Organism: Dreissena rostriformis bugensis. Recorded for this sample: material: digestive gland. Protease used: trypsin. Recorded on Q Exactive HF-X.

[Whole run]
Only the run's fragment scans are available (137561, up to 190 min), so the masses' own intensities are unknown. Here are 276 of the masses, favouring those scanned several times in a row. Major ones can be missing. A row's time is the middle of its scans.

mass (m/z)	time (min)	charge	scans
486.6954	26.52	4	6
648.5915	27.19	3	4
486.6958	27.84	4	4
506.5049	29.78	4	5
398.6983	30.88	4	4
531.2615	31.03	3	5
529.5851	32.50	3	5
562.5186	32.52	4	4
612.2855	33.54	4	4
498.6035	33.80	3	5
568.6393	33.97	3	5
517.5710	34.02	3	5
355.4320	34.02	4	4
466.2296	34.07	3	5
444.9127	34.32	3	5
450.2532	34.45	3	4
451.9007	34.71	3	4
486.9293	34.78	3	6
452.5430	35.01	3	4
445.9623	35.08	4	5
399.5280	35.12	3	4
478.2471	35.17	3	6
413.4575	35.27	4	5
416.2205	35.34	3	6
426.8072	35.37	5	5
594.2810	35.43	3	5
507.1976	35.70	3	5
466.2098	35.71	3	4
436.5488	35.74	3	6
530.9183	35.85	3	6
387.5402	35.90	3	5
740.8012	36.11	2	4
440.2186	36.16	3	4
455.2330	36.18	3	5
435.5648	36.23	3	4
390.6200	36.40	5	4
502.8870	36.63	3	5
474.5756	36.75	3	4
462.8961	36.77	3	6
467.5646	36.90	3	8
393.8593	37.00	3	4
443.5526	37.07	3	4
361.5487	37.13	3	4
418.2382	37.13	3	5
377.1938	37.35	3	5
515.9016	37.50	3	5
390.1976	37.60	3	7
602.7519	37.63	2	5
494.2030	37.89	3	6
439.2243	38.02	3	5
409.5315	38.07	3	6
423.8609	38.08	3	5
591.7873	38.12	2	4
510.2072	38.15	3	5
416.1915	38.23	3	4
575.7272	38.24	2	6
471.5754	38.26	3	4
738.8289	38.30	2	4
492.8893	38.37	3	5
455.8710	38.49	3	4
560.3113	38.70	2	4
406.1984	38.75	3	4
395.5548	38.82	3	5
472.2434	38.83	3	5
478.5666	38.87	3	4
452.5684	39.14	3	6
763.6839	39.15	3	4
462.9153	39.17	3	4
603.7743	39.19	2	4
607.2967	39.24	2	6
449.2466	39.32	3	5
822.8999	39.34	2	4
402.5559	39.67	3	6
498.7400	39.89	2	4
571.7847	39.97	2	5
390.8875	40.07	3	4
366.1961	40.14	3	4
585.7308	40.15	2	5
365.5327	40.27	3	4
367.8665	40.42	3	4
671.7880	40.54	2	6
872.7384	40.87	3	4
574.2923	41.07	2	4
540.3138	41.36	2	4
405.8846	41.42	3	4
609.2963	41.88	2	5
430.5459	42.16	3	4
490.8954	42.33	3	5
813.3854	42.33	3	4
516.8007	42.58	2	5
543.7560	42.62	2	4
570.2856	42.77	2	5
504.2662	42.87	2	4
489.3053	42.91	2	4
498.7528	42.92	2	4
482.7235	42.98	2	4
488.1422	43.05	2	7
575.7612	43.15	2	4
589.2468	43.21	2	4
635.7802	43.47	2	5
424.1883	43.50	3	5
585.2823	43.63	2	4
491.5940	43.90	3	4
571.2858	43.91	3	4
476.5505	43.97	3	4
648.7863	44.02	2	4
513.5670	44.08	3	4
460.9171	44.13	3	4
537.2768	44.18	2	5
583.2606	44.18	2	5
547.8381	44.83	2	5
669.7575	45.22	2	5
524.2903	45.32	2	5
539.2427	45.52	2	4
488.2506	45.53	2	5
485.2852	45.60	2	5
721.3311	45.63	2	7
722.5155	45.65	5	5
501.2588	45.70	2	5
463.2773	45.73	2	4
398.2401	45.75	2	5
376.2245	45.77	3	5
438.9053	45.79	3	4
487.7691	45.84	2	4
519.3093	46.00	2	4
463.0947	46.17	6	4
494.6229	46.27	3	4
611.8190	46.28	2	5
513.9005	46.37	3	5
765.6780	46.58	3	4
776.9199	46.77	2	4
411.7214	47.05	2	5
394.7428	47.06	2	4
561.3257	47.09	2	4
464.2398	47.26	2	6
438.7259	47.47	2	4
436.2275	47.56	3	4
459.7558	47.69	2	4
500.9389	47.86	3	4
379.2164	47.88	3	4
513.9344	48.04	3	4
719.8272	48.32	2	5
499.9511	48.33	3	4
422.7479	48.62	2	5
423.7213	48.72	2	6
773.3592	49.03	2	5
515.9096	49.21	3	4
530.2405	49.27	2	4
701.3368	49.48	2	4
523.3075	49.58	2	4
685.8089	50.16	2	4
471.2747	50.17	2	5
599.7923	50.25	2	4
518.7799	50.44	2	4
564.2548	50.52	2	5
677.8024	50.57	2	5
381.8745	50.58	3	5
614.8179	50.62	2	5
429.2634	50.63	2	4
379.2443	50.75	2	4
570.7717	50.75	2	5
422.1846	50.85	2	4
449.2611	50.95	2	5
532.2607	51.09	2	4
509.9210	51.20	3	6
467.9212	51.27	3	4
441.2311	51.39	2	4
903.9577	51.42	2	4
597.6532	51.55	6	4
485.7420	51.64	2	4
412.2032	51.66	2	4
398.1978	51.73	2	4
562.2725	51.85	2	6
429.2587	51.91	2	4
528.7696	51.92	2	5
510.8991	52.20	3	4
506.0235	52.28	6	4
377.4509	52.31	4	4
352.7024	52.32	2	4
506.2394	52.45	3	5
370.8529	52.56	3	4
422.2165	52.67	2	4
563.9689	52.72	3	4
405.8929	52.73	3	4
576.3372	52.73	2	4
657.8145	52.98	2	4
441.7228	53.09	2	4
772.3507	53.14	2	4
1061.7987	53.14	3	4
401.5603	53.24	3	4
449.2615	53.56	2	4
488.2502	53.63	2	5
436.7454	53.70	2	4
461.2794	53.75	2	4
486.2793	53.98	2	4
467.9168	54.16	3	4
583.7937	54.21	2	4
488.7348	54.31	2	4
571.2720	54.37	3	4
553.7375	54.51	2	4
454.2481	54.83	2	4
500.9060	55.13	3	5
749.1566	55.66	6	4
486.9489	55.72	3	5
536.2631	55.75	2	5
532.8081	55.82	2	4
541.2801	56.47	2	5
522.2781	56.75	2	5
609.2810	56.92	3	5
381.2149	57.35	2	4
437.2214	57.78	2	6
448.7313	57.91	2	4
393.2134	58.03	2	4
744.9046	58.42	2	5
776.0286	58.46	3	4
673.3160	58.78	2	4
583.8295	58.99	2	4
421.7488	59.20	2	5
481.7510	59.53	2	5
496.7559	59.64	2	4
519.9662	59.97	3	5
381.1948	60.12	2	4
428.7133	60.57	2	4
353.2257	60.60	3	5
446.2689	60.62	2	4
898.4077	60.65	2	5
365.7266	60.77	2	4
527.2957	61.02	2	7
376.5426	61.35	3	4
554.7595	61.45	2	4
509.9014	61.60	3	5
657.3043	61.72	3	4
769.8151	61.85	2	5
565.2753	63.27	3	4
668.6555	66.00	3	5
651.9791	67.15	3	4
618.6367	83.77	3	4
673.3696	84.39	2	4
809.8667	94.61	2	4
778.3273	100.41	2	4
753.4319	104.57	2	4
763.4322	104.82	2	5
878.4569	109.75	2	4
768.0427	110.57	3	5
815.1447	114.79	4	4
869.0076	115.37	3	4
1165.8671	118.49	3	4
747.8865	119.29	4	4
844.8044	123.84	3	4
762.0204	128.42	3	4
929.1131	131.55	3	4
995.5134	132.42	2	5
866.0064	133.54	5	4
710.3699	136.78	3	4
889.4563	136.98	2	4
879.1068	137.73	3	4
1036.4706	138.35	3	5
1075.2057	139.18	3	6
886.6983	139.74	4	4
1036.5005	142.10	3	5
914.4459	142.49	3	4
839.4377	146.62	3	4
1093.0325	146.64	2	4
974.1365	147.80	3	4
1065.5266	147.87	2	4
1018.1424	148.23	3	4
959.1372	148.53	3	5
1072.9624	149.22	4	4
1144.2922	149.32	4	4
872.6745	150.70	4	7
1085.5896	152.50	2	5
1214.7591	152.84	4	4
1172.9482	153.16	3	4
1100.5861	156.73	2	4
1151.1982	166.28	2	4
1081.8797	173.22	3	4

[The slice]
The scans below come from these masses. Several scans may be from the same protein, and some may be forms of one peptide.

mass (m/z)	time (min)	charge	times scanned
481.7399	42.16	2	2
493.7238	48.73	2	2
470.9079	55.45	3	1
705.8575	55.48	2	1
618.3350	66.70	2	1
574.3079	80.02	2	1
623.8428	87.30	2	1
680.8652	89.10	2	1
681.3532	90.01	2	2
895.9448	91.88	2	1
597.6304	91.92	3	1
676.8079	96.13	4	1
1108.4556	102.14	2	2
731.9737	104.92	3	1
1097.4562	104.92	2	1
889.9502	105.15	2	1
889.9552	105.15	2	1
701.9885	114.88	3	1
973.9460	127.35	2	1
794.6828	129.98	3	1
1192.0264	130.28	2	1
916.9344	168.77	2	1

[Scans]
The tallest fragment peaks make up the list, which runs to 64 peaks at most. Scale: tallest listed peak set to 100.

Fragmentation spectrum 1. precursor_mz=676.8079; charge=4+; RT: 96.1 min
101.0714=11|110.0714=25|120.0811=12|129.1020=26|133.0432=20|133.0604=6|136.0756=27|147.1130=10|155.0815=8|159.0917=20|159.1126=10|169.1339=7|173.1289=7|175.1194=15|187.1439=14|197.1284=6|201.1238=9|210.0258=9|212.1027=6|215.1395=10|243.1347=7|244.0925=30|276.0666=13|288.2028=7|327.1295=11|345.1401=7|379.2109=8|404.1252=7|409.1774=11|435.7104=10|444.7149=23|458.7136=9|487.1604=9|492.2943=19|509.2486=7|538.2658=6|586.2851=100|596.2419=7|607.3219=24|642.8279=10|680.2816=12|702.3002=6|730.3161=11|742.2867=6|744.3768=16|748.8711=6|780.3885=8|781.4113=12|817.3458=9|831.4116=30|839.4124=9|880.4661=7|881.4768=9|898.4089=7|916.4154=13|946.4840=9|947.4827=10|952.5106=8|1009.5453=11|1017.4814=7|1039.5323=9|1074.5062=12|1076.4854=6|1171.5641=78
Suggested sequence: HGKDYDSIC(cam)DQTLPGWSHDIFGR (confident, 99%)
Source protein: Dipeptidyl peptidase 1 (DPMN_120443, A0A9D4JS42, Dreissena polymorpha)
Ions assigned: 101.07 immonium Q; 110.07 immonium H; 120.08 immonium F; 133.04 immonium C(cam); 136.08 immonium Y; 155.08 internal PG; 159.09 immonium W; 173.13 internal SI-CO; 175.12 y1; 187.14 internal TL-CO; 197.13 internal TL-H2O; 201.12 internal SI; 215.14 internal TL; 244.09 internal DQ; 276.07 internal C(cam)D; 327.13 internal DQT-H2O; 345.14 internal DQT; 379.21 y3; 404.13 internal C(cam)DQ; 458.71 b8^2+; 492.29 y4; 509.25 y8^2+; 586.29 y10^2+; 596.24 b10^2+; 607.32 y5; 642.83 y11^2+; 680.28 internal PGWSHD; 744.38 y6; 748.87 y13-NH3^2+; 831.41 y7; 898.41 b8-H2O; 916.42 b8; 1017.48 y8; 1074.51 y9; 1171.56 y10

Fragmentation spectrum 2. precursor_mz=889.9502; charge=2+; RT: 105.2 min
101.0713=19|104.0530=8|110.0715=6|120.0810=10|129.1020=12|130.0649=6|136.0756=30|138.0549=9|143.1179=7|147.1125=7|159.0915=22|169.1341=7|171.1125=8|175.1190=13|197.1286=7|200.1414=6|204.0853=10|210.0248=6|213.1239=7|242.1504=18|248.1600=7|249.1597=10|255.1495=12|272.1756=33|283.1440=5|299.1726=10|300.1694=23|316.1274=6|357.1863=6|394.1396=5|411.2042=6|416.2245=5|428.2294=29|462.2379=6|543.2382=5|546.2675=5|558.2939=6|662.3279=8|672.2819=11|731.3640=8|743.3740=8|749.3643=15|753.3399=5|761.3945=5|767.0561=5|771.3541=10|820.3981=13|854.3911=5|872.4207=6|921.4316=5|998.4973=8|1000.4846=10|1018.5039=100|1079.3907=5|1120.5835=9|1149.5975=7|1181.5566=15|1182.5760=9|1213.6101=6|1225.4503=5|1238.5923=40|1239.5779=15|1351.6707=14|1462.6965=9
Suggested sequence: WLQLGYPTASGEEVTK (confident, 99%)
Source protein: Rhodanese domain-containing protein (DPMN_010179, A0A9D4N1L9, Dreissena polymorpha)
Ions assigned: 101.07 immonium Q; 129.10 y1-H2O; 136.08 immonium Y; 143.12 internal LG-CO; 147.11 y1; 159.09 immonium W; 171.11 internal LG; 242.15 internal LQ; 248.16 y2; 272.18 a2; 299.17 internal QLG; 300.17 b2; 411.20 b3-NH3; 428.23 b3; 543.24 internal PTASGE; 662.33 y6; 731.36 y7-H2O; 749.36 y7; 761.39 b6; 820.40 y8; 1000.48 y10-H2O; 1018.50 y10; 1181.56 y11; 1238.59 y12; 1351.67 y13; 1462.70 y14-NH3

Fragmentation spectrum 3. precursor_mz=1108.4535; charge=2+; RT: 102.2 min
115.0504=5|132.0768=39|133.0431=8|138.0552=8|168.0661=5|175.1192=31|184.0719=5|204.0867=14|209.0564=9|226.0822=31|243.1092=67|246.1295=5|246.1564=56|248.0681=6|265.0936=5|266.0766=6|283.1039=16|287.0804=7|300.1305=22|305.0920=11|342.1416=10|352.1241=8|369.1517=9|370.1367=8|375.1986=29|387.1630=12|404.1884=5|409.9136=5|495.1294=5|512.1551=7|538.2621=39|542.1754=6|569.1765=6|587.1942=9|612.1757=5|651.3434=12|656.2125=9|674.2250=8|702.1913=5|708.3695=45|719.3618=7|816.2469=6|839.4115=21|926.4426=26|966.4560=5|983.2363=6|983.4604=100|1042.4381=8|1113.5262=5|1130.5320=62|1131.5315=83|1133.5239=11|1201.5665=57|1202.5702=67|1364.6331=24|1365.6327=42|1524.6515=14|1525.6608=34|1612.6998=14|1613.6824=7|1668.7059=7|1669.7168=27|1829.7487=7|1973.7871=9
Suggested sequence: NQGSC(cam)GSC(cam)YAFASLAMNEAR, carrying a sodium ion in place of a proton (+21.982 Da) at an undetermined site (probable, 90%)
Source protein: Dipeptidyl peptidase 1 (DPMN_120443, A0A9D4JS42, Dreissena polymorpha)
Ions assigned: 133.04 immonium C(cam); 175.12 y1; 226.08 b2-NH3; 243.11 b2; 246.16 y2; 266.08 internal NE(na); 283.10 b3-NH3; 287.08 internal GSC(cam)-H2O; 300.13 b3; 305.09 internal GSC(cam); 369.15 b4-H2O; 370.14 b4-NH3; 387.16 b4; 587.19 b6-NH3; 674.23 b7-NH3; 966.46 y9-H2O; 1042.44 y19-H2O^2+; 1113.53 y10-H2O; 1131.53 y10; 1202.57 y11; 1365.63 y12; 1525.66 y13; 1612.70 y14; 1669.72 y15; 1829.75 y16; 1973.79 y18

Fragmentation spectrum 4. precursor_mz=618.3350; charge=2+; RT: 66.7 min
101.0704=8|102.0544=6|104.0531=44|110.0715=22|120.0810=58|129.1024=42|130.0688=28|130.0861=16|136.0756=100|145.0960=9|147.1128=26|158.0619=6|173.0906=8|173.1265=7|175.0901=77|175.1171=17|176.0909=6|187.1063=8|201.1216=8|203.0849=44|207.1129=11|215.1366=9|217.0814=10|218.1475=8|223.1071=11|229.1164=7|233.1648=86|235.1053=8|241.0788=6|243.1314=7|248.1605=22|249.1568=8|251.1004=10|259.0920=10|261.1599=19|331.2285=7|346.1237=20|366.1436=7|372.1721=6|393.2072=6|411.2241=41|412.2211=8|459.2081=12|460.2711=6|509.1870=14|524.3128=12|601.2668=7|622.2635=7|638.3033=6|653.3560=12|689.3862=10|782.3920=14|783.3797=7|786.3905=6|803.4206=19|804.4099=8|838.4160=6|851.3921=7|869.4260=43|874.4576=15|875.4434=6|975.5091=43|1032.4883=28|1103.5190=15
Suggested sequence: FITANTQELAK (confident, 99%)
Source protein: SERRATE/Ars2 C-terminal domain-containing protein (DPMN_101522, A0A9D4LJI0, Dreissena polymorpha)
Ions assigned: 101.07 immonium Q; 102.05 immonium E; 120.08 immonium F; 129.10 y1-H2O; 130.09 y1-NH3; 147.11 y1; 201.12 y2-NH3; 218.15 y2; 233.16 a2; 261.16 b2; 331.23 y3; 393.21 y7-H2O^2+; 460.27 y4; 689.39 y6; 786.39 y7-NH3; 803.42 y7; 874.46 y8; 975.51 y9

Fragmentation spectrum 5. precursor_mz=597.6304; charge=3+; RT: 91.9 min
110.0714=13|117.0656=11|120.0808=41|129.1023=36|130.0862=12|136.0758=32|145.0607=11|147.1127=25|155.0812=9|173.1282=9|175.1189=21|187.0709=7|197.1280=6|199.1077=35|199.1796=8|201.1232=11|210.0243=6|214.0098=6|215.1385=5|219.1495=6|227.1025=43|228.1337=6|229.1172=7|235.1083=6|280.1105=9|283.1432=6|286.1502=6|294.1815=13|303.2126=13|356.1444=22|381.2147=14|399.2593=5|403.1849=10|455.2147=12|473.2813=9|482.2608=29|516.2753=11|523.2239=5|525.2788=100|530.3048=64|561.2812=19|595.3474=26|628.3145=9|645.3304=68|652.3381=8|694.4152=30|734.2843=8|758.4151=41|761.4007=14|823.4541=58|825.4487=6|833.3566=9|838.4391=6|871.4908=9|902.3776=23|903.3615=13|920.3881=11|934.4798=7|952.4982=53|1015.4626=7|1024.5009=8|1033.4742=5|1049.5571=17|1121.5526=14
Suggested sequence: YFGHDNVSILDGGLQR (confident, 99%)
Source protein: Rhodanese domain-containing protein (DPMN_010179, A0A9D4N1L9, Dreissena polymorpha)
Ions assigned: 110.07 immonium H; 120.08 immonium F; 136.08 immonium Y; 175.12 y1; 228.13 internal GGL; 283.14 a2; 286.15 y2-NH3; 473.28 y4; 530.30 y5; 645.33 y6; 734.28 b6; 758.42 y7; 833.36 b7; 871.49 y8; 902.38 b8-H2O; 903.36 b8-NH3; 920.39 b8; 1015.46 b9-H2O; 1033.47 b9

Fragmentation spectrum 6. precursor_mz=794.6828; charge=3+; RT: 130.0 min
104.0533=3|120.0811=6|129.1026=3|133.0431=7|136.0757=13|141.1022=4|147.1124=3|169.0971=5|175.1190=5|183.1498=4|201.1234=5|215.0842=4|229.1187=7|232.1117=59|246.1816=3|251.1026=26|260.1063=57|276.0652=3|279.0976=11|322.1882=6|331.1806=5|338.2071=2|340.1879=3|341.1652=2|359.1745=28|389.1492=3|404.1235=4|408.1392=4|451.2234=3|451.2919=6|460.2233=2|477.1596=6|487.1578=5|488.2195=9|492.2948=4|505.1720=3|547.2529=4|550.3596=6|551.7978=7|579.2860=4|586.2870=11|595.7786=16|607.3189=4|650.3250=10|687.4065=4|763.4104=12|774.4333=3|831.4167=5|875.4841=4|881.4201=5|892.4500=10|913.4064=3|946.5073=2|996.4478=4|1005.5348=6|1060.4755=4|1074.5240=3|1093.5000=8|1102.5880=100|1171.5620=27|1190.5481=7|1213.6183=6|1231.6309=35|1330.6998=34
Compared with scan 1, this peptide measures about 322.18 Da lighter. Recurring here: that scan's y1, y4, y5, y7, y9, y10 and y10^2+.
Suggested sequence: DYDSIC(cam)DQTLPGWSHDIFGR (probable, 90%)
Source protein: Dipeptidyl peptidase 1 (DPMN_120443, A0A9D4JS42, Dreissena polymorpha)
Ions assigned: 120.08 immonium F; 133.04 immonium C(cam); 136.08 immonium Y; 175.12 y1; 251.10 a2; 279.10 b2; 492.29 y4; 586.29 y10^2+; 607.32 y5; 831.42 y7; 1074.52 y9; 1171.56 y10
Looks chimeric with: C(cam)VVEPLELAQEFR (2+), giving 260.11 b2; 322.19 y2; 359.17 b3; 488.22 b4; 579.29 y4; 650.33 y5; 763.41 y6; 892.45 y7; 1005.53 y8; 1102.59 y9; 1231.63 y10; 1330.70 y11

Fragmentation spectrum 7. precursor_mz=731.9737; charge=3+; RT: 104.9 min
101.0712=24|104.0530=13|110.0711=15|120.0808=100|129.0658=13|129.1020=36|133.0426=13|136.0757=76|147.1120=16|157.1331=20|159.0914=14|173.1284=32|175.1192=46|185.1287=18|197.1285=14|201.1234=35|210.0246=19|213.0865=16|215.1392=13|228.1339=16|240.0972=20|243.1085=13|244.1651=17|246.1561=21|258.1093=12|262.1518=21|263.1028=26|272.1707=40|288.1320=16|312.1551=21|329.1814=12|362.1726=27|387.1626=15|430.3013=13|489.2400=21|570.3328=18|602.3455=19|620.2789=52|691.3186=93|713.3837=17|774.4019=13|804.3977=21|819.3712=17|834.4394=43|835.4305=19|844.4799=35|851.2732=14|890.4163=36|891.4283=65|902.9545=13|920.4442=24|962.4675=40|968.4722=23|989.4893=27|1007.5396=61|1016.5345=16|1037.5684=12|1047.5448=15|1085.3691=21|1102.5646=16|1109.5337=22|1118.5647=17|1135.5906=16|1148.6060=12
Against scan 3, the neutral mass is about 21.99 Da lighter. Shared peaks include that scan's b2, b4, y1 and y2. Moved by the same mass: scan 3's y10 to 1109.53.
Suggested sequence: NQGSC(cam)GSC(cam)YAFASLAMNEAR (confident, 99%)
Source protein: Dipeptidyl peptidase 1 (DPMN_120443, A0A9D4JS42, Dreissena polymorpha)
Ions assigned: 101.07 immonium Q; 104.05 immonium M; 120.08 immonium F; 133.04 immonium C(cam); 136.08 immonium Y; 175.12 y1; 243.11 b2; 246.16 y2; 387.16 b4; 489.24 y4; 620.28 y5; 691.32 y6; 804.40 y7; 851.27 b8; 891.43 y8; 962.47 y9; 1085.37 b10; 1109.53 y10

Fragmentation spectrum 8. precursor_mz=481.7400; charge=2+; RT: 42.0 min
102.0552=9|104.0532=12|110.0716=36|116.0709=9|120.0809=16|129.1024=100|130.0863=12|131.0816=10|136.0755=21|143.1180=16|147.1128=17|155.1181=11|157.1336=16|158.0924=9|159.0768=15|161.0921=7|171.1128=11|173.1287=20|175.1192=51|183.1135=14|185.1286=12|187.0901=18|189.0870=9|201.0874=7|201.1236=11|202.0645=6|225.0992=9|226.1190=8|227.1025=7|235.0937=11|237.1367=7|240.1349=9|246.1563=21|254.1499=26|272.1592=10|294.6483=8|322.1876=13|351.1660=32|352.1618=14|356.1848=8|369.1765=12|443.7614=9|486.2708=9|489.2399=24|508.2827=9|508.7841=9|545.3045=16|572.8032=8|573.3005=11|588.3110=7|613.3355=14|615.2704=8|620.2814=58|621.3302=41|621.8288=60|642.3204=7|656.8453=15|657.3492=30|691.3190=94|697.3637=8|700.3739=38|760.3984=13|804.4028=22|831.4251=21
Relative to scan 7, the neutral mass is about 1231.43 Da lighter. Recurring here: that scan's y1, y2, y4, y5, y6 and y7.
Suggested sequence: ASLAMNEAR (confident, 99%)
Source protein: Dipeptidyl peptidase 1 (DPMN_120443, A0A9D4JS42, Dreissena polymorpha)
Ions assigned: 102.06 immonium E; 104.05 immonium M; 131.08 a2; 158.09 y1-NH3; 159.08 b2; 175.12 y1; 246.16 y2; 254.15 b3-H2O; 272.16 b3; 489.24 y4; 620.28 y5; 691.32 y6; 804.40 y7

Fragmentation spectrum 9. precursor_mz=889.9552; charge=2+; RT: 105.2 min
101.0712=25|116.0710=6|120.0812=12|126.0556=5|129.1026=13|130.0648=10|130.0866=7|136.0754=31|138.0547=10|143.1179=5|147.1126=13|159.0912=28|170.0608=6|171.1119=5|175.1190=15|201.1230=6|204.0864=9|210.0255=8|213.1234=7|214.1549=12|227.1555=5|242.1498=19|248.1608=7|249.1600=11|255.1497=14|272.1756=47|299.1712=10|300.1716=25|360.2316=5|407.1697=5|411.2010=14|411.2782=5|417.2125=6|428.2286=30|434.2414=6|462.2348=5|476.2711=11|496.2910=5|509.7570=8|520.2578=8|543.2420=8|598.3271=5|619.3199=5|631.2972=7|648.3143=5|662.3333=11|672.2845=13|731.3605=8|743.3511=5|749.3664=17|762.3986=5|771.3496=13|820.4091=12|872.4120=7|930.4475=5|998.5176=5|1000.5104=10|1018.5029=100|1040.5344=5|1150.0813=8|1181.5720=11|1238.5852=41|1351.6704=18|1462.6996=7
Same precursor as scan 2 and at about the same time. Shared peaks include that scan's y2, y6, y7, y8, y10, y11, y12 and y13.
Suggested sequence: WLQLGYPTASGEEVTK (confident, 99%)
Source protein: Rhodanese domain-containing protein (DPMN_010179, A0A9D4N1L9, Dreissena polymorpha)
Ions assigned: 101.07 immonium Q; 129.10 y1-H2O; 130.09 y1-NH3; 136.08 immonium Y; 143.12 internal LG-CO; 147.11 y1; 159.09 immonium W; 171.11 internal LG; 201.12 internal VT; 214.15 internal LQ-CO; 242.15 internal LQ; 248.16 y2; 272.18 a2; 299.17 internal QLG; 300.17 b2; 411.20 b3-NH3; 428.23 b3; 462.23 internal QLGY; 476.27 y4; 509.76 y10^2+; 543.24 internal PTASGE; 598.33 b5; 662.33 y6; 731.36 y7-H2O; 749.37 y7; 820.41 y8; 1018.50 y10; 1181.57 y11; 1238.59 y12; 1351.67 y13; 1462.70 y14-NH3

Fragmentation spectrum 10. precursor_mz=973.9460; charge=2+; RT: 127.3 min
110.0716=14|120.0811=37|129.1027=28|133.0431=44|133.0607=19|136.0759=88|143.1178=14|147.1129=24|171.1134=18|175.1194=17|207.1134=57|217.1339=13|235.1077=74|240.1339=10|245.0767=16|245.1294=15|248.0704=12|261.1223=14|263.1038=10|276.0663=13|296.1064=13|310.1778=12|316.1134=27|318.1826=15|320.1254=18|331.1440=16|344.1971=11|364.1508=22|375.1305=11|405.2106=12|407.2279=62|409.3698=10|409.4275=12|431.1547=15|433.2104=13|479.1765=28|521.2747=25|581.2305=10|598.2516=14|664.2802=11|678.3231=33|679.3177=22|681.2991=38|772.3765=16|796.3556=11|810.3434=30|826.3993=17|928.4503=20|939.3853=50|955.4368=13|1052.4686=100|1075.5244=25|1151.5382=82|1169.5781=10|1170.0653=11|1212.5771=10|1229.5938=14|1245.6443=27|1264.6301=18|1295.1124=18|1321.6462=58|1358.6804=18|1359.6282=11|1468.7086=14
Suggested sequence: YAEDFGLVLEEC(cam)NPYK (confident, 99%)
Source protein: Dipeptidyl peptidase 1 (DPMN_120443, A0A9D4JS42, Dreissena polymorpha)
Ions assigned: 120.08 immonium F; 129.10 y1-H2O; 133.04 immonium C(cam); 136.08 immonium Y; 143.12 internal GL-CO; 147.11 y1; 171.11 internal GL; 207.11 a2; 235.11 b2; 245.08 internal ED; 261.12 internal PY; 263.10 internal DF; 310.18 y2; 316.11 internal AED; 318.18 internal FGL; 320.13 internal DFG; 364.15 b3; 407.23 y3; 433.21 internal DFGL; 479.18 b4; 521.27 y4; 664.28 y5-NH3; 681.30 y5; 796.36 b7; 810.34 y6; 939.39 y7; 1052.47 y8; 1151.54 y9; 1264.63 y10; 1321.65 y11; 1468.71 y12

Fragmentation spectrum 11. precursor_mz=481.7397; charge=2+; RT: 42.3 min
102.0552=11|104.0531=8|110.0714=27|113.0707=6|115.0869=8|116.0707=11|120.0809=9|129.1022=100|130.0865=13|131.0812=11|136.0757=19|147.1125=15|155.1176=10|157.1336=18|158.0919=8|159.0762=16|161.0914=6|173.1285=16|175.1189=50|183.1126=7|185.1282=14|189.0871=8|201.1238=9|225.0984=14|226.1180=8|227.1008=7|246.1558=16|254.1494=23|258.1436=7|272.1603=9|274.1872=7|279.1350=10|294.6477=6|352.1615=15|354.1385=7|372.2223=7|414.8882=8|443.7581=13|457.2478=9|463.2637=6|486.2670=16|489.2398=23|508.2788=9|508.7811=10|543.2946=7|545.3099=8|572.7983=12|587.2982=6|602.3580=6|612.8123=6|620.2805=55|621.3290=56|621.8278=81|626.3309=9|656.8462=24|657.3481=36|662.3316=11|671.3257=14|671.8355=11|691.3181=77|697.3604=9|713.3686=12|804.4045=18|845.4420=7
Same precursor as scan 8 and at about the same time. Shared peaks include that scan's b2, b3, y1, y2, y4, y5, y6 and y7.
Suggested sequence: ASLAMNEAR (confident, 99%)
Source protein: Dipeptidyl peptidase 1 (DPMN_120443, A0A9D4JS42, Dreissena polymorpha)
Ions assigned: 102.06 immonium E; 104.05 immonium M; 131.08 a2; 158.09 y1-NH3; 159.08 b2; 175.12 y1; 246.16 y2; 254.15 b3-H2O; 272.16 b3; 489.24 y4; 620.28 y5; 691.32 y6; 804.40 y7

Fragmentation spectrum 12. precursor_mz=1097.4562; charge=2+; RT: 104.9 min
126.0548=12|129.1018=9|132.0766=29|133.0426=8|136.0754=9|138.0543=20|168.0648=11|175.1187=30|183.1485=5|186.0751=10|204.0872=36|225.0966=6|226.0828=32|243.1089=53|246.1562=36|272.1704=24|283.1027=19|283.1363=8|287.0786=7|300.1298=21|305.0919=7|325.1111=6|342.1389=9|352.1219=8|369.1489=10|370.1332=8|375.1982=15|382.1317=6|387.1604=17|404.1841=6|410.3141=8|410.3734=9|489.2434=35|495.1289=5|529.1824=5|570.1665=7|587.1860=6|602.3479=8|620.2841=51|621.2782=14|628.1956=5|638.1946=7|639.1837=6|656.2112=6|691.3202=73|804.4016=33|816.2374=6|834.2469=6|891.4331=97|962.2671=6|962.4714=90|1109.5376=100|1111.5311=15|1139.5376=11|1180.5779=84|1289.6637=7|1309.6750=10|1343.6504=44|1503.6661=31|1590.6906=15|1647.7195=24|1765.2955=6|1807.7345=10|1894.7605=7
The same neutral mass as scan 7, in a different charge state and at about the same time. The peaks in common include scan 7's y2, y4, y5, y6, y7, y8, y9 and y10.
Suggested sequence: NQGSC(cam)GSC(cam)YAFASLAMNEAR (confident, 99%)
Source protein: Dipeptidyl peptidase 1 (DPMN_120443, A0A9D4JS42, Dreissena polymorpha)
Ions assigned: 133.04 immonium C(cam); 136.08 immonium Y; 175.12 y1; 225.10 b2-H2O; 226.08 b2-NH3; 243.11 b2; 246.16 y2; 283.10 b3-NH3; 287.08 internal GSC(cam)-H2O; 300.13 b3; 305.09 internal GSC(cam); 369.15 b4-H2O; 370.13 b4-NH3; 375.20 y3; 387.16 b4; 489.24 y4; 529.18 b5-H2O; 587.19 b6-NH3; 620.28 y5; 691.32 y6; 804.40 y7; 834.25 b8-NH3; 891.43 y8; 962.47 y9; 1109.54 y10; 1180.58 y11; 1343.65 y12; 1503.67 y13; 1590.69 y14; 1647.72 y15; 1807.73 y16

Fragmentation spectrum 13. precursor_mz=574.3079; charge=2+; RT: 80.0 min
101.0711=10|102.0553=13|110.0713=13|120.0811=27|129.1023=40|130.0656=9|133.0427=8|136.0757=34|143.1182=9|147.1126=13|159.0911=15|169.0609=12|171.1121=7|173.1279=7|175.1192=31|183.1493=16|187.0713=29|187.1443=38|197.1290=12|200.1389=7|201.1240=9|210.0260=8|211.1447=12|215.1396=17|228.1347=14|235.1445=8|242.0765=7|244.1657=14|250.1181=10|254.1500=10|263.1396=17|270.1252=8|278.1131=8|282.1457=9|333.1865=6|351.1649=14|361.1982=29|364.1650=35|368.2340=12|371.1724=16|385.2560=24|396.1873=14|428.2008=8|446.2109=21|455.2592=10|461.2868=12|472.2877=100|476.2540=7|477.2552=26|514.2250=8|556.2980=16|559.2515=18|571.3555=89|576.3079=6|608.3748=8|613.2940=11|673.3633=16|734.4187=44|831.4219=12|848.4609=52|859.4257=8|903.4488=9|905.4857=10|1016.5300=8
Suggested sequence: EGLNYVSPIR (confident, 99%)
Source protein: Dipeptidyl peptidase 1 (DPMN_120443, A0A9D4JS42, Dreissena polymorpha)
Ions assigned: 102.06 a1; 136.08 immonium Y; 143.12 internal GL-CO; 169.06 b2-H2O; 171.11 internal GL; 175.12 y1; 183.15 internal PI-CO; 187.07 b2; 200.14 internal LN-CO; 211.14 internal PI; 228.13 internal LN; 235.14 internal YV-CO; 250.12 internal NY-CO; 263.14 internal YV; 278.11 internal NY; 282.15 b3-H2O; 385.26 y3; 396.19 b4-H2O; 455.26 y4-NH3; 472.29 y4; 559.25 b5-H2O; 571.36 y5; 734.42 y6; 848.46 y7

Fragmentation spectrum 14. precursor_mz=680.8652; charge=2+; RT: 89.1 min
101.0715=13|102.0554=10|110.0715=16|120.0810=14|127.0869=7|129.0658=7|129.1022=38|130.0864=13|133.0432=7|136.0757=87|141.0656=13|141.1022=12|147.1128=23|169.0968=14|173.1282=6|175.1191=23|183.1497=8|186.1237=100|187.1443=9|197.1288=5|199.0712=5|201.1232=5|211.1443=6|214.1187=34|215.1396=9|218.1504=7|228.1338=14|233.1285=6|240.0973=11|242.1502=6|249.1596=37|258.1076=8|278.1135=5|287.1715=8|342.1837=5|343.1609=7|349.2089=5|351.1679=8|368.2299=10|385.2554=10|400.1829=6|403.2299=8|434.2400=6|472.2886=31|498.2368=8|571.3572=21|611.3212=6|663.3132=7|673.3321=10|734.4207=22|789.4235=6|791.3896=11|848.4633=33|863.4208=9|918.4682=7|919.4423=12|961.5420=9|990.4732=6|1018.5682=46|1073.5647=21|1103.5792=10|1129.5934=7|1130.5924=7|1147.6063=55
Relative to scan 13, the neutral mass is about 213.11 Da heavier. The peaks in common include that scan's y1, y3, y4, y5, y6 and y7. Moved by the same mass: scan 13's b2 to 400.18 (b4 here).
Suggested sequence: NVEGLNYVSPIR (confident, 99%)
Source protein: Dipeptidyl peptidase 1 (DPMN_120443, A0A9D4JS42, Dreissena polymorpha)
Ions assigned: 102.06 immonium E; 136.08 immonium Y; 175.12 y1; 183.15 internal PI-CO; 186.12 a2; 211.14 internal PI; 214.12 b2; 228.13 internal LN; 278.11 internal NY; 343.16 b3; 368.23 y3-NH3; 385.26 y3; 400.18 b4; 472.29 y4; 571.36 y5; 734.42 y6; 848.46 y7; 961.54 y8; 1018.57 y9; 1129.59 y10-H2O; 1130.59 y10-NH3; 1147.61 y10

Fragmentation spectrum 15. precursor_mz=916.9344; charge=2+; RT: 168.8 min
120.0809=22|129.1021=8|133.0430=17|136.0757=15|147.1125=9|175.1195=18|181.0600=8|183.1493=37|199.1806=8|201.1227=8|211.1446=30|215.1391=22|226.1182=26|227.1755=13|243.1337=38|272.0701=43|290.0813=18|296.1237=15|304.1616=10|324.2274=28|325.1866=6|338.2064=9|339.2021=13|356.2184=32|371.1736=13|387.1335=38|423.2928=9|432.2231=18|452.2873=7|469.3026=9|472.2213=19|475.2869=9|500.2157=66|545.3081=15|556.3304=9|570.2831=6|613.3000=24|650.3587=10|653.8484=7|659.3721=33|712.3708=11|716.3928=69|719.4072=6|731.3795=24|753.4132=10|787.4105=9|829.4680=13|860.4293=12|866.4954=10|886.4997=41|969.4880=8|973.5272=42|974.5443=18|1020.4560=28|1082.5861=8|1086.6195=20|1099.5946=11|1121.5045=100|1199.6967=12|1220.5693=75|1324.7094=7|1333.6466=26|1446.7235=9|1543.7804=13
Suggested sequence: (ac)-SC(cam)PLLVTC(cam)EWLQER (confident, 99%)
Source protein: Rhodanese domain-containing protein (DPMN_010179, A0A9D4N1L9, Dreissena polymorpha)
Ions assigned: 133.04 immonium C(cam); 175.12 y1; 183.15 internal PL-CO; 199.18 internal LL-CO; 201.12 internal VT; 211.14 internal PL; 227.18 internal LL; 272.07 b2-H2O; 290.08 b2; 304.16 y2; 324.23 internal PLL; 371.17 internal C(cam)PL; 387.13 b3; 432.22 y3; 472.22 a4; 500.22 b4; 545.31 y4; 613.30 b5; 712.37 b6; 731.38 y5; 860.43 y6; 1020.46 y7; 1121.50 y8; 1220.57 y9; 1333.65 y10; 1446.72 y11; 1543.78 y12

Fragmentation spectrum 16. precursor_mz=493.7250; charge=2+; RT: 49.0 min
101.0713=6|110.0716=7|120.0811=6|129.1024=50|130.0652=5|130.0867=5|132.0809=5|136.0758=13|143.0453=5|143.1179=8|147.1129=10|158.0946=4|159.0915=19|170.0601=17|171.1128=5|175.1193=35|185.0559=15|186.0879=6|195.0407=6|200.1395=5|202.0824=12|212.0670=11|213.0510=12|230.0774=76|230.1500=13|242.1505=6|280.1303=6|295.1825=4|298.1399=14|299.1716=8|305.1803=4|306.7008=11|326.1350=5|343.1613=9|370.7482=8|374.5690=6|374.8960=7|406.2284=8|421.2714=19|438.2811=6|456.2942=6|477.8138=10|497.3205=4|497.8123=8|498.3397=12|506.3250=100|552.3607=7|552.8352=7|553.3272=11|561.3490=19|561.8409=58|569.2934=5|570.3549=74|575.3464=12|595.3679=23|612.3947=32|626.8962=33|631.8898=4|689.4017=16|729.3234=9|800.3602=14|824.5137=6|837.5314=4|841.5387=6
Suggested sequence: WAC(cam)YTGTK (probable, 90%)
Source protein: Dipeptidyl peptidase 1 (DPMN_120443, A0A9D4JS42, Dreissena polymorpha)
Ions assigned: 129.10 y1-H2O; 130.09 y1-NH3; 136.08 immonium Y; 147.11 y1; 159.09 immonium W; 230.15 y2-H2O; 305.18 y3; 406.23 y4; 569.29 y5; 729.32 y6; 800.36 y7

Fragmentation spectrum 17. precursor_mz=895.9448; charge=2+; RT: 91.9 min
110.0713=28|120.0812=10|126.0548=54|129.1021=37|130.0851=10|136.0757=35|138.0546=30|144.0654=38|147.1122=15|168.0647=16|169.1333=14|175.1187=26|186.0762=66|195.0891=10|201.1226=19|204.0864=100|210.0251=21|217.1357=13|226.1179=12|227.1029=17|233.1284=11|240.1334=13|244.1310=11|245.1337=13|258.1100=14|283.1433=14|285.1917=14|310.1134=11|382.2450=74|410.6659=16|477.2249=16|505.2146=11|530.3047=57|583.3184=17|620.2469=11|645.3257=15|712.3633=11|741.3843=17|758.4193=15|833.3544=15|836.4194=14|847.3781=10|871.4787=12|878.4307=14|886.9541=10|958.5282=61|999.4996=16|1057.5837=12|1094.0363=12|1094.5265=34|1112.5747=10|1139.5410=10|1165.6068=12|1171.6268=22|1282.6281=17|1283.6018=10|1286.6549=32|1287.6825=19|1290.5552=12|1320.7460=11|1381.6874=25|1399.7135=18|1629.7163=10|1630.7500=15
The same neutral mass as scan 5, in a different charge state and at about the same time. Recurring here: scan 5's b7, y1, y5, y6, y7 and y8.
Suggested sequence: YFGHDNVSILDGGLQR (confident, 99%)
Source protein: Rhodanese domain-containing protein (DPMN_010179, A0A9D4N1L9, Dreissena polymorpha)
Ions assigned: 110.07 immonium H; 120.08 immonium F; 136.08 immonium Y; 175.12 y1; 283.14 a2; 310.11 internal GHD; 477.22 a4; 505.21 b4; 530.30 y5; 620.25 b5; 645.33 y6; 712.36 y13^2+; 741.38 y7-NH3; 758.42 y7; 833.35 b7; 871.48 y8; 886.95 precursor-H2O^2+; 958.53 y9; 1057.58 y10; 1171.63 y11; 1286.65 y12

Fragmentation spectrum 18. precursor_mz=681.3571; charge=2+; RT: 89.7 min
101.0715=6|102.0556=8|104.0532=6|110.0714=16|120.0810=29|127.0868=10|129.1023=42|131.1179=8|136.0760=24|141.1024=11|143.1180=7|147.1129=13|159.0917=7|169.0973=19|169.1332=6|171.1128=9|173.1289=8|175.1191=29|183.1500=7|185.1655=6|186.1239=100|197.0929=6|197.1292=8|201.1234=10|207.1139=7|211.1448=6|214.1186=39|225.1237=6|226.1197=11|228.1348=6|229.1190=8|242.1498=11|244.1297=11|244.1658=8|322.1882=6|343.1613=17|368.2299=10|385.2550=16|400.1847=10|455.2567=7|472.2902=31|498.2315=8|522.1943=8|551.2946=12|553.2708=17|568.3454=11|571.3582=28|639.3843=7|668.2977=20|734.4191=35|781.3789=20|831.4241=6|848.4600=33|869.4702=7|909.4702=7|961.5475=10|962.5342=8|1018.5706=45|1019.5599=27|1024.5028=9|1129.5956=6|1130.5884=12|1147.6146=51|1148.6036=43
Suggested sequence: NVEGLNYVSPIR at M+1 (likely, 80%); else NVEGLN(deam)YVSPIR (unlikely, 5%)
Source protein: Dipeptidyl peptidase 1 (DPMN_120443, A0A9D4JS42, Dreissena polymorpha)
Ions assigned under the best match: 102.06 immonium E; 136.08 immonium Y; 143.12 internal GL-CO; 171.11 internal GL; 175.12 y1; 183.15 internal PI-CO; 186.12 a2; 197.09 b2-NH3; 201.12 internal VE-CO; 211.14 internal PI; 214.12 b2; 228.13 internal LN; 229.12 internal VE; 343.16 b3; 368.23 y3-NH3; 385.26 y3; 400.18 b4; 455.26 y4-NH3; 472.29 y4; 571.36 y5; 734.42 y6; 848.46 y7; 961.55 y8; 1018.57 y9; 1129.60 y10-H2O; 1130.59 y10-NH3; 1147.61 y10

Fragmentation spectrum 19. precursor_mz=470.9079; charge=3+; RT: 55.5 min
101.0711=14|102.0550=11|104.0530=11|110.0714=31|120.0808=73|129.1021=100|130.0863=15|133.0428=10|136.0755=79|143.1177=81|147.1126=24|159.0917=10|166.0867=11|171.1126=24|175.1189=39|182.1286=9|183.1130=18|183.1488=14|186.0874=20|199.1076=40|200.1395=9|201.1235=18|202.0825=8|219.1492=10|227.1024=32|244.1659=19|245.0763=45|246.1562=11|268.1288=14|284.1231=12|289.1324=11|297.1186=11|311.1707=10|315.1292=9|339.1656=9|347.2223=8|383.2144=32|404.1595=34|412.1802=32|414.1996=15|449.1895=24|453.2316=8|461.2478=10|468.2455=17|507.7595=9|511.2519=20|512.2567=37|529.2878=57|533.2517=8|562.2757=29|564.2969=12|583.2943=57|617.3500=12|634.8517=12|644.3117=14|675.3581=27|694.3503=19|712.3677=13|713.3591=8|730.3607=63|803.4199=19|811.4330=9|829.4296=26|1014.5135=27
Suggested sequence: AVPDAQVFAEHAR (confident, 99%)
Source protein: Rhodanese domain-containing protein (DPMN_010179, A0A9D4N1L9, Dreissena polymorpha)
Ions assigned: 101.07 immonium Q; 102.06 immonium E; 110.07 immonium H; 120.08 immonium F; 143.12 a2; 171.11 b2; 175.12 y1; 246.16 y2; 284.12 internal PDA; 315.13 internal DAQ; 383.21 y3; 412.18 internal PDAQ; 414.20 internal DAQV; 511.25 internal PDAQV; 512.26 y4; 583.29 y5; 730.36 y6; 829.43 y7

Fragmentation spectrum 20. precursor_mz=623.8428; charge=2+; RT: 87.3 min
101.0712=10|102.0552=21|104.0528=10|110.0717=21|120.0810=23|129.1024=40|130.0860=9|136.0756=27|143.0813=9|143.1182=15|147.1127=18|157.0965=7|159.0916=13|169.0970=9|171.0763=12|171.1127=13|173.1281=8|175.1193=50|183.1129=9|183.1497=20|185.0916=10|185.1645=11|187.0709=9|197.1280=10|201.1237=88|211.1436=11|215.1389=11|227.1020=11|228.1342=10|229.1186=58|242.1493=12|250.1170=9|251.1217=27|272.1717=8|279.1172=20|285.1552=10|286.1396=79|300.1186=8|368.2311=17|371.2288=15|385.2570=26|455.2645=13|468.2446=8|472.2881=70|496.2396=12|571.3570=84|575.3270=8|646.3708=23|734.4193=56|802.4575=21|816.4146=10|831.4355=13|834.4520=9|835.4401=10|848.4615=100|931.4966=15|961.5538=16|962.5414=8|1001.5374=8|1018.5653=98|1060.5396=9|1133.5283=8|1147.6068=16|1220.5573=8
Compared with scan 13, this peptide measures about 99.07 Da heavier. Shared peaks include scan 13's y1, y3, y4, y5, y6 and y7. Moved by the same mass: that scan's b2 to 286.14 (b3 here).
Suggested sequence: VEGLNYVSPIR (confident, 99%)
Source protein: Dipeptidyl peptidase 1 (DPMN_120443, A0A9D4JS42, Dreissena polymorpha)
Ions assigned: 102.06 immonium E; 136.08 immonium Y; 143.12 internal GL-CO; 157.10 internal SP-CO; 171.11 internal GL; 175.12 y1; 183.15 internal PI-CO; 185.09 internal SP; 187.07 internal EG; 201.12 a2; 211.14 internal PI; 228.13 internal LN; 229.12 b2; 285.16 internal GLN; 286.14 b3; 368.23 y3-NH3; 385.26 y3; 455.26 y4-NH3; 472.29 y4; 496.24 b5-NH3; 571.36 y5; 734.42 y6; 831.44 y7-NH3; 848.46 y7; 961.55 y8; 1001.54 y9-NH3; 1018.57 y9; 1147.61 y10

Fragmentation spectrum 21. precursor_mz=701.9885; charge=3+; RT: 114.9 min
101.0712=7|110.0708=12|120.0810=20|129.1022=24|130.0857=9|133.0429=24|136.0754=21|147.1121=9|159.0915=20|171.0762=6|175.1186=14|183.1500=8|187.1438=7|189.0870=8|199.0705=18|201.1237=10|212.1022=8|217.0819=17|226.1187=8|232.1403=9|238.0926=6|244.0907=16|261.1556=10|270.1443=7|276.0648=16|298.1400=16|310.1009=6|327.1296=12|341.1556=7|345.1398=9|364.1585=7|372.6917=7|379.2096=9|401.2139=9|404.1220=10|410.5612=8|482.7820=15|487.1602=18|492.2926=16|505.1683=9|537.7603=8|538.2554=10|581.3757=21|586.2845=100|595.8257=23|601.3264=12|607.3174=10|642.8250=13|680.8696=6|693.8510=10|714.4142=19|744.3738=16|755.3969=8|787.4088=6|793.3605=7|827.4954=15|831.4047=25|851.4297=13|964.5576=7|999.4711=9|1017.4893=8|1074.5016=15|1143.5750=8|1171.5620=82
Relative to scan 6, this peptide measures about 278.08 Da lighter. Recurring here: scan 6's y1, y4, y5, y7, y9, y10 and y10^2+.
Suggested sequence: DSIC(cam)DQTLPGWSHDIFGR (confident, 99%)
Source protein: Dipeptidyl peptidase 1 (DPMN_120443, A0A9D4JS42, Dreissena polymorpha)
Ions assigned: 101.07 immonium Q; 110.07 immonium H; 120.08 immonium F; 133.04 immonium C(cam); 159.09 immonium W; 175.12 y1; 201.12 internal SI; 232.14 y2; 244.09 internal DQ; 276.06 internal C(cam)D; 298.14 b3-H2O; 327.13 internal DQT-H2O; 345.14 internal DQT; 372.69 y6^2+; 379.21 y3; 404.12 internal C(cam)DQ; 492.29 y4; 505.17 internal C(cam)DQT; 537.76 y9^2+; 586.28 y10^2+; 607.32 y5; 642.83 y11^2+; 744.37 y6; 831.40 y7; 999.47 y8-H2O; 1017.49 y8; 1074.50 y9; 1171.56 y10

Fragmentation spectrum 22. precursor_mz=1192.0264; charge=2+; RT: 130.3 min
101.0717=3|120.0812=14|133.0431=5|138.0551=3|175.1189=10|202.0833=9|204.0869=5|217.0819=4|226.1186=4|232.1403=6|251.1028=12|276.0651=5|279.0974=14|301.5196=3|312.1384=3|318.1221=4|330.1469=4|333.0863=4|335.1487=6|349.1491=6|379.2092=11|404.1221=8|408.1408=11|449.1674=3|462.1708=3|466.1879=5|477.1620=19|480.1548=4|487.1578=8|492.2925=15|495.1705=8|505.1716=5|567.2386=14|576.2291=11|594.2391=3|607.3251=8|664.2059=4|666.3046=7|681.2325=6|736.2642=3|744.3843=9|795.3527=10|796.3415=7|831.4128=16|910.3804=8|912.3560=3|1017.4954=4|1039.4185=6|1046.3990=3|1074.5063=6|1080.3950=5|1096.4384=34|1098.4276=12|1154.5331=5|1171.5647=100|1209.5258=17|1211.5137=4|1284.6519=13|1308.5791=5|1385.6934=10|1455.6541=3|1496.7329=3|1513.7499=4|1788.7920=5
Suggested sequence: DYDSIC(cam)DQTLPGWSHDIFGR at M+1 (confident, 99%)
Source protein: Dipeptidyl peptidase 1 (DPMN_120443, A0A9D4JS42, Dreissena polymorpha)
Ions assigned: 101.07 immonium Q; 120.08 immonium F; 133.04 immonium C(cam); 175.12 y1; 232.14 y2; 251.10 a2; 276.07 internal C(cam)D; 279.10 b2; 379.21 y3; 404.12 internal C(cam)DQ; 492.29 y4; 505.17 internal C(cam)DQT; 576.23 b5-H2O; 594.24 b5; 607.33 y5; 736.26 b6-H2O; 744.38 y6; 831.41 y7; 1017.50 y8; 1074.51 y9; 1080.40 b9-H2O; 1154.53 y10-NH3; 1171.56 y10; 1284.65 y11; 1385.69 y12; 1496.73 y13-NH3; 1513.75 y13; 1788.79 y15

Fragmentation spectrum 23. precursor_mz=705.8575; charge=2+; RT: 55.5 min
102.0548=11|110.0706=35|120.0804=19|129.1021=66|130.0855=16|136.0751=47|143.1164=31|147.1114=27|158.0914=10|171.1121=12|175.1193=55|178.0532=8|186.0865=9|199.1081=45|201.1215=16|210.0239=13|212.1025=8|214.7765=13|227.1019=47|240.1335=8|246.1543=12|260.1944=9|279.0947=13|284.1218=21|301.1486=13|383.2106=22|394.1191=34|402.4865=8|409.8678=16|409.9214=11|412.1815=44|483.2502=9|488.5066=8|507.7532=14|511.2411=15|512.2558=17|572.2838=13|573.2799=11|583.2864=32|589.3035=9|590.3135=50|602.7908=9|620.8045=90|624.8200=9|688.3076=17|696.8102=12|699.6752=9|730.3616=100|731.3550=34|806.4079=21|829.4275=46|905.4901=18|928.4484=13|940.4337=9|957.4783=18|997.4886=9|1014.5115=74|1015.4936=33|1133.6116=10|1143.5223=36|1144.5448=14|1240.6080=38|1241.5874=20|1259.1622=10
The same neutral mass as scan 19, in a different charge state and at about the same time. The peaks in common include scan 19's b2, y1, y2, y3, y4, y5, y6 and y7.
Suggested sequence: AVPDAQVFAEHAR (confident, 99%)
Source protein: Rhodanese domain-containing protein (DPMN_010179, A0A9D4N1L9, Dreissena polymorpha)
Ions assigned: 102.05 immonium E; 110.07 immonium H; 120.08 immonium F; 143.12 a2; 158.09 y1-NH3; 171.11 b2; 175.12 y1; 246.15 y2; 284.12 internal PDA; 383.21 y3; 412.18 internal PDAQ; 512.26 y4; 572.28 y10^2+; 583.29 y5; 620.80 y11^2+; 730.36 y6; 829.43 y7; 957.48 y8; 1240.61 y11

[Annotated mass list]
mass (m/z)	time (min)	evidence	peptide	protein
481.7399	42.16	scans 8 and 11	ASLAMNEAR	Dipeptidyl peptidase 1 (A0A9D4JS42)
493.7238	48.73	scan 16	WAC(cam)YTGTK	Dipeptidyl peptidase 1 (A0A9D4JS42)
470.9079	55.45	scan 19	AVPDAQVFAEHAR	Rhodanese domain-containing protein (A0A9D4N1L9)
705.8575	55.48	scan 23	AVPDAQVFAEHAR	Rhodanese domain-containing protein (A0A9D4N1L9)
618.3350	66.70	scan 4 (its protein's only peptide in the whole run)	FITANTQELAK	SERRATE/Ars2 C-terminal domain-containing protein (A0A9D4LJI0) (rests on one peptide)
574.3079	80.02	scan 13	EGLNYVSPIR	Dipeptidyl peptidase 1 (A0A9D4JS42)
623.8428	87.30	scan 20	VEGLNYVSPIR	Dipeptidyl peptidase 1 (A0A9D4JS42)
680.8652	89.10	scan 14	NVEGLNYVSPIR	Dipeptidyl peptidase 1 (A0A9D4JS42)
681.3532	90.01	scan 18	NVEGLNYVSPIR at M+1 (uncertain)	Dipeptidyl peptidase 1 (A0A9D4JS42)
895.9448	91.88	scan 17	YFGHDNVSILDGGLQR	Rhodanese domain-containing protein (A0A9D4N1L9)
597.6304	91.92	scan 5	YFGHDNVSILDGGLQR	Rhodanese domain-containing protein (A0A9D4N1L9)
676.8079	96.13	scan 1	HGKDYDSIC(cam)DQTLPGWSHDIFGR	Dipeptidyl peptidase 1 (A0A9D4JS42)
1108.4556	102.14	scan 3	NQGSC(cam)GSC(cam)YAFASLAMNEAR with a sodium ion in place of a proton (+21.982 Da) (unlocalised)	Dipeptidyl peptidase 1 (A0A9D4JS42)
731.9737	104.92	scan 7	NQGSC(cam)GSC(cam)YAFASLAMNEAR	Dipeptidyl peptidase 1 (A0A9D4JS42)
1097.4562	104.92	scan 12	NQGSC(cam)GSC(cam)YAFASLAMNEAR	Dipeptidyl peptidase 1 (A0A9D4JS42)
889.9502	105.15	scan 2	WLQLGYPTASGEEVTK	Rhodanese domain-containing protein (A0A9D4N1L9)
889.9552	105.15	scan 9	WLQLGYPTASGEEVTK	Rhodanese domain-containing protein (A0A9D4N1L9)
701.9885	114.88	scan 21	DSIC(cam)DQTLPGWSHDIFGR	Dipeptidyl peptidase 1 (A0A9D4JS42)
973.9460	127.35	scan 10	YAEDFGLVLEEC(cam)NPYK	Dipeptidyl peptidase 1 (A0A9D4JS42)
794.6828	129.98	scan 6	DYDSIC(cam)DQTLPGWSHDIFGR	Dipeptidyl peptidase 1 (A0A9D4JS42)
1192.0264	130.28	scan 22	DYDSIC(cam)DQTLPGWSHDIFGR at M+1	Dipeptidyl peptidase 1 (A0A9D4JS42)
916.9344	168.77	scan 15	(ac)-SC(cam)PLLVTC(cam)EWLQER	Rhodanese domain-containing protein (A0A9D4N1L9)

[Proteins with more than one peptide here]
- Scans 1, 3, 6, 7, 8, 10, 11, 12, 13, 14, 16, 18, 20, 21 and 22: 10 peptides of Dipeptidyl peptidase 1 (DPMN_120443, A0A9D4JS42, Dreissena polymorpha). These scans cover residues 113-135, 137-144, 241-272 and 312-327 of its 466 residues.
- Scans 2, 5, 9, 15, 17, 19 and 23: 4 peptides of Rhodanese domain-containing protein (DPMN_010179, A0A9D4N1L9, Dreissena polymorpha). These scans cover residues 2-15, 66-78 and 111-142 of its 267 residues.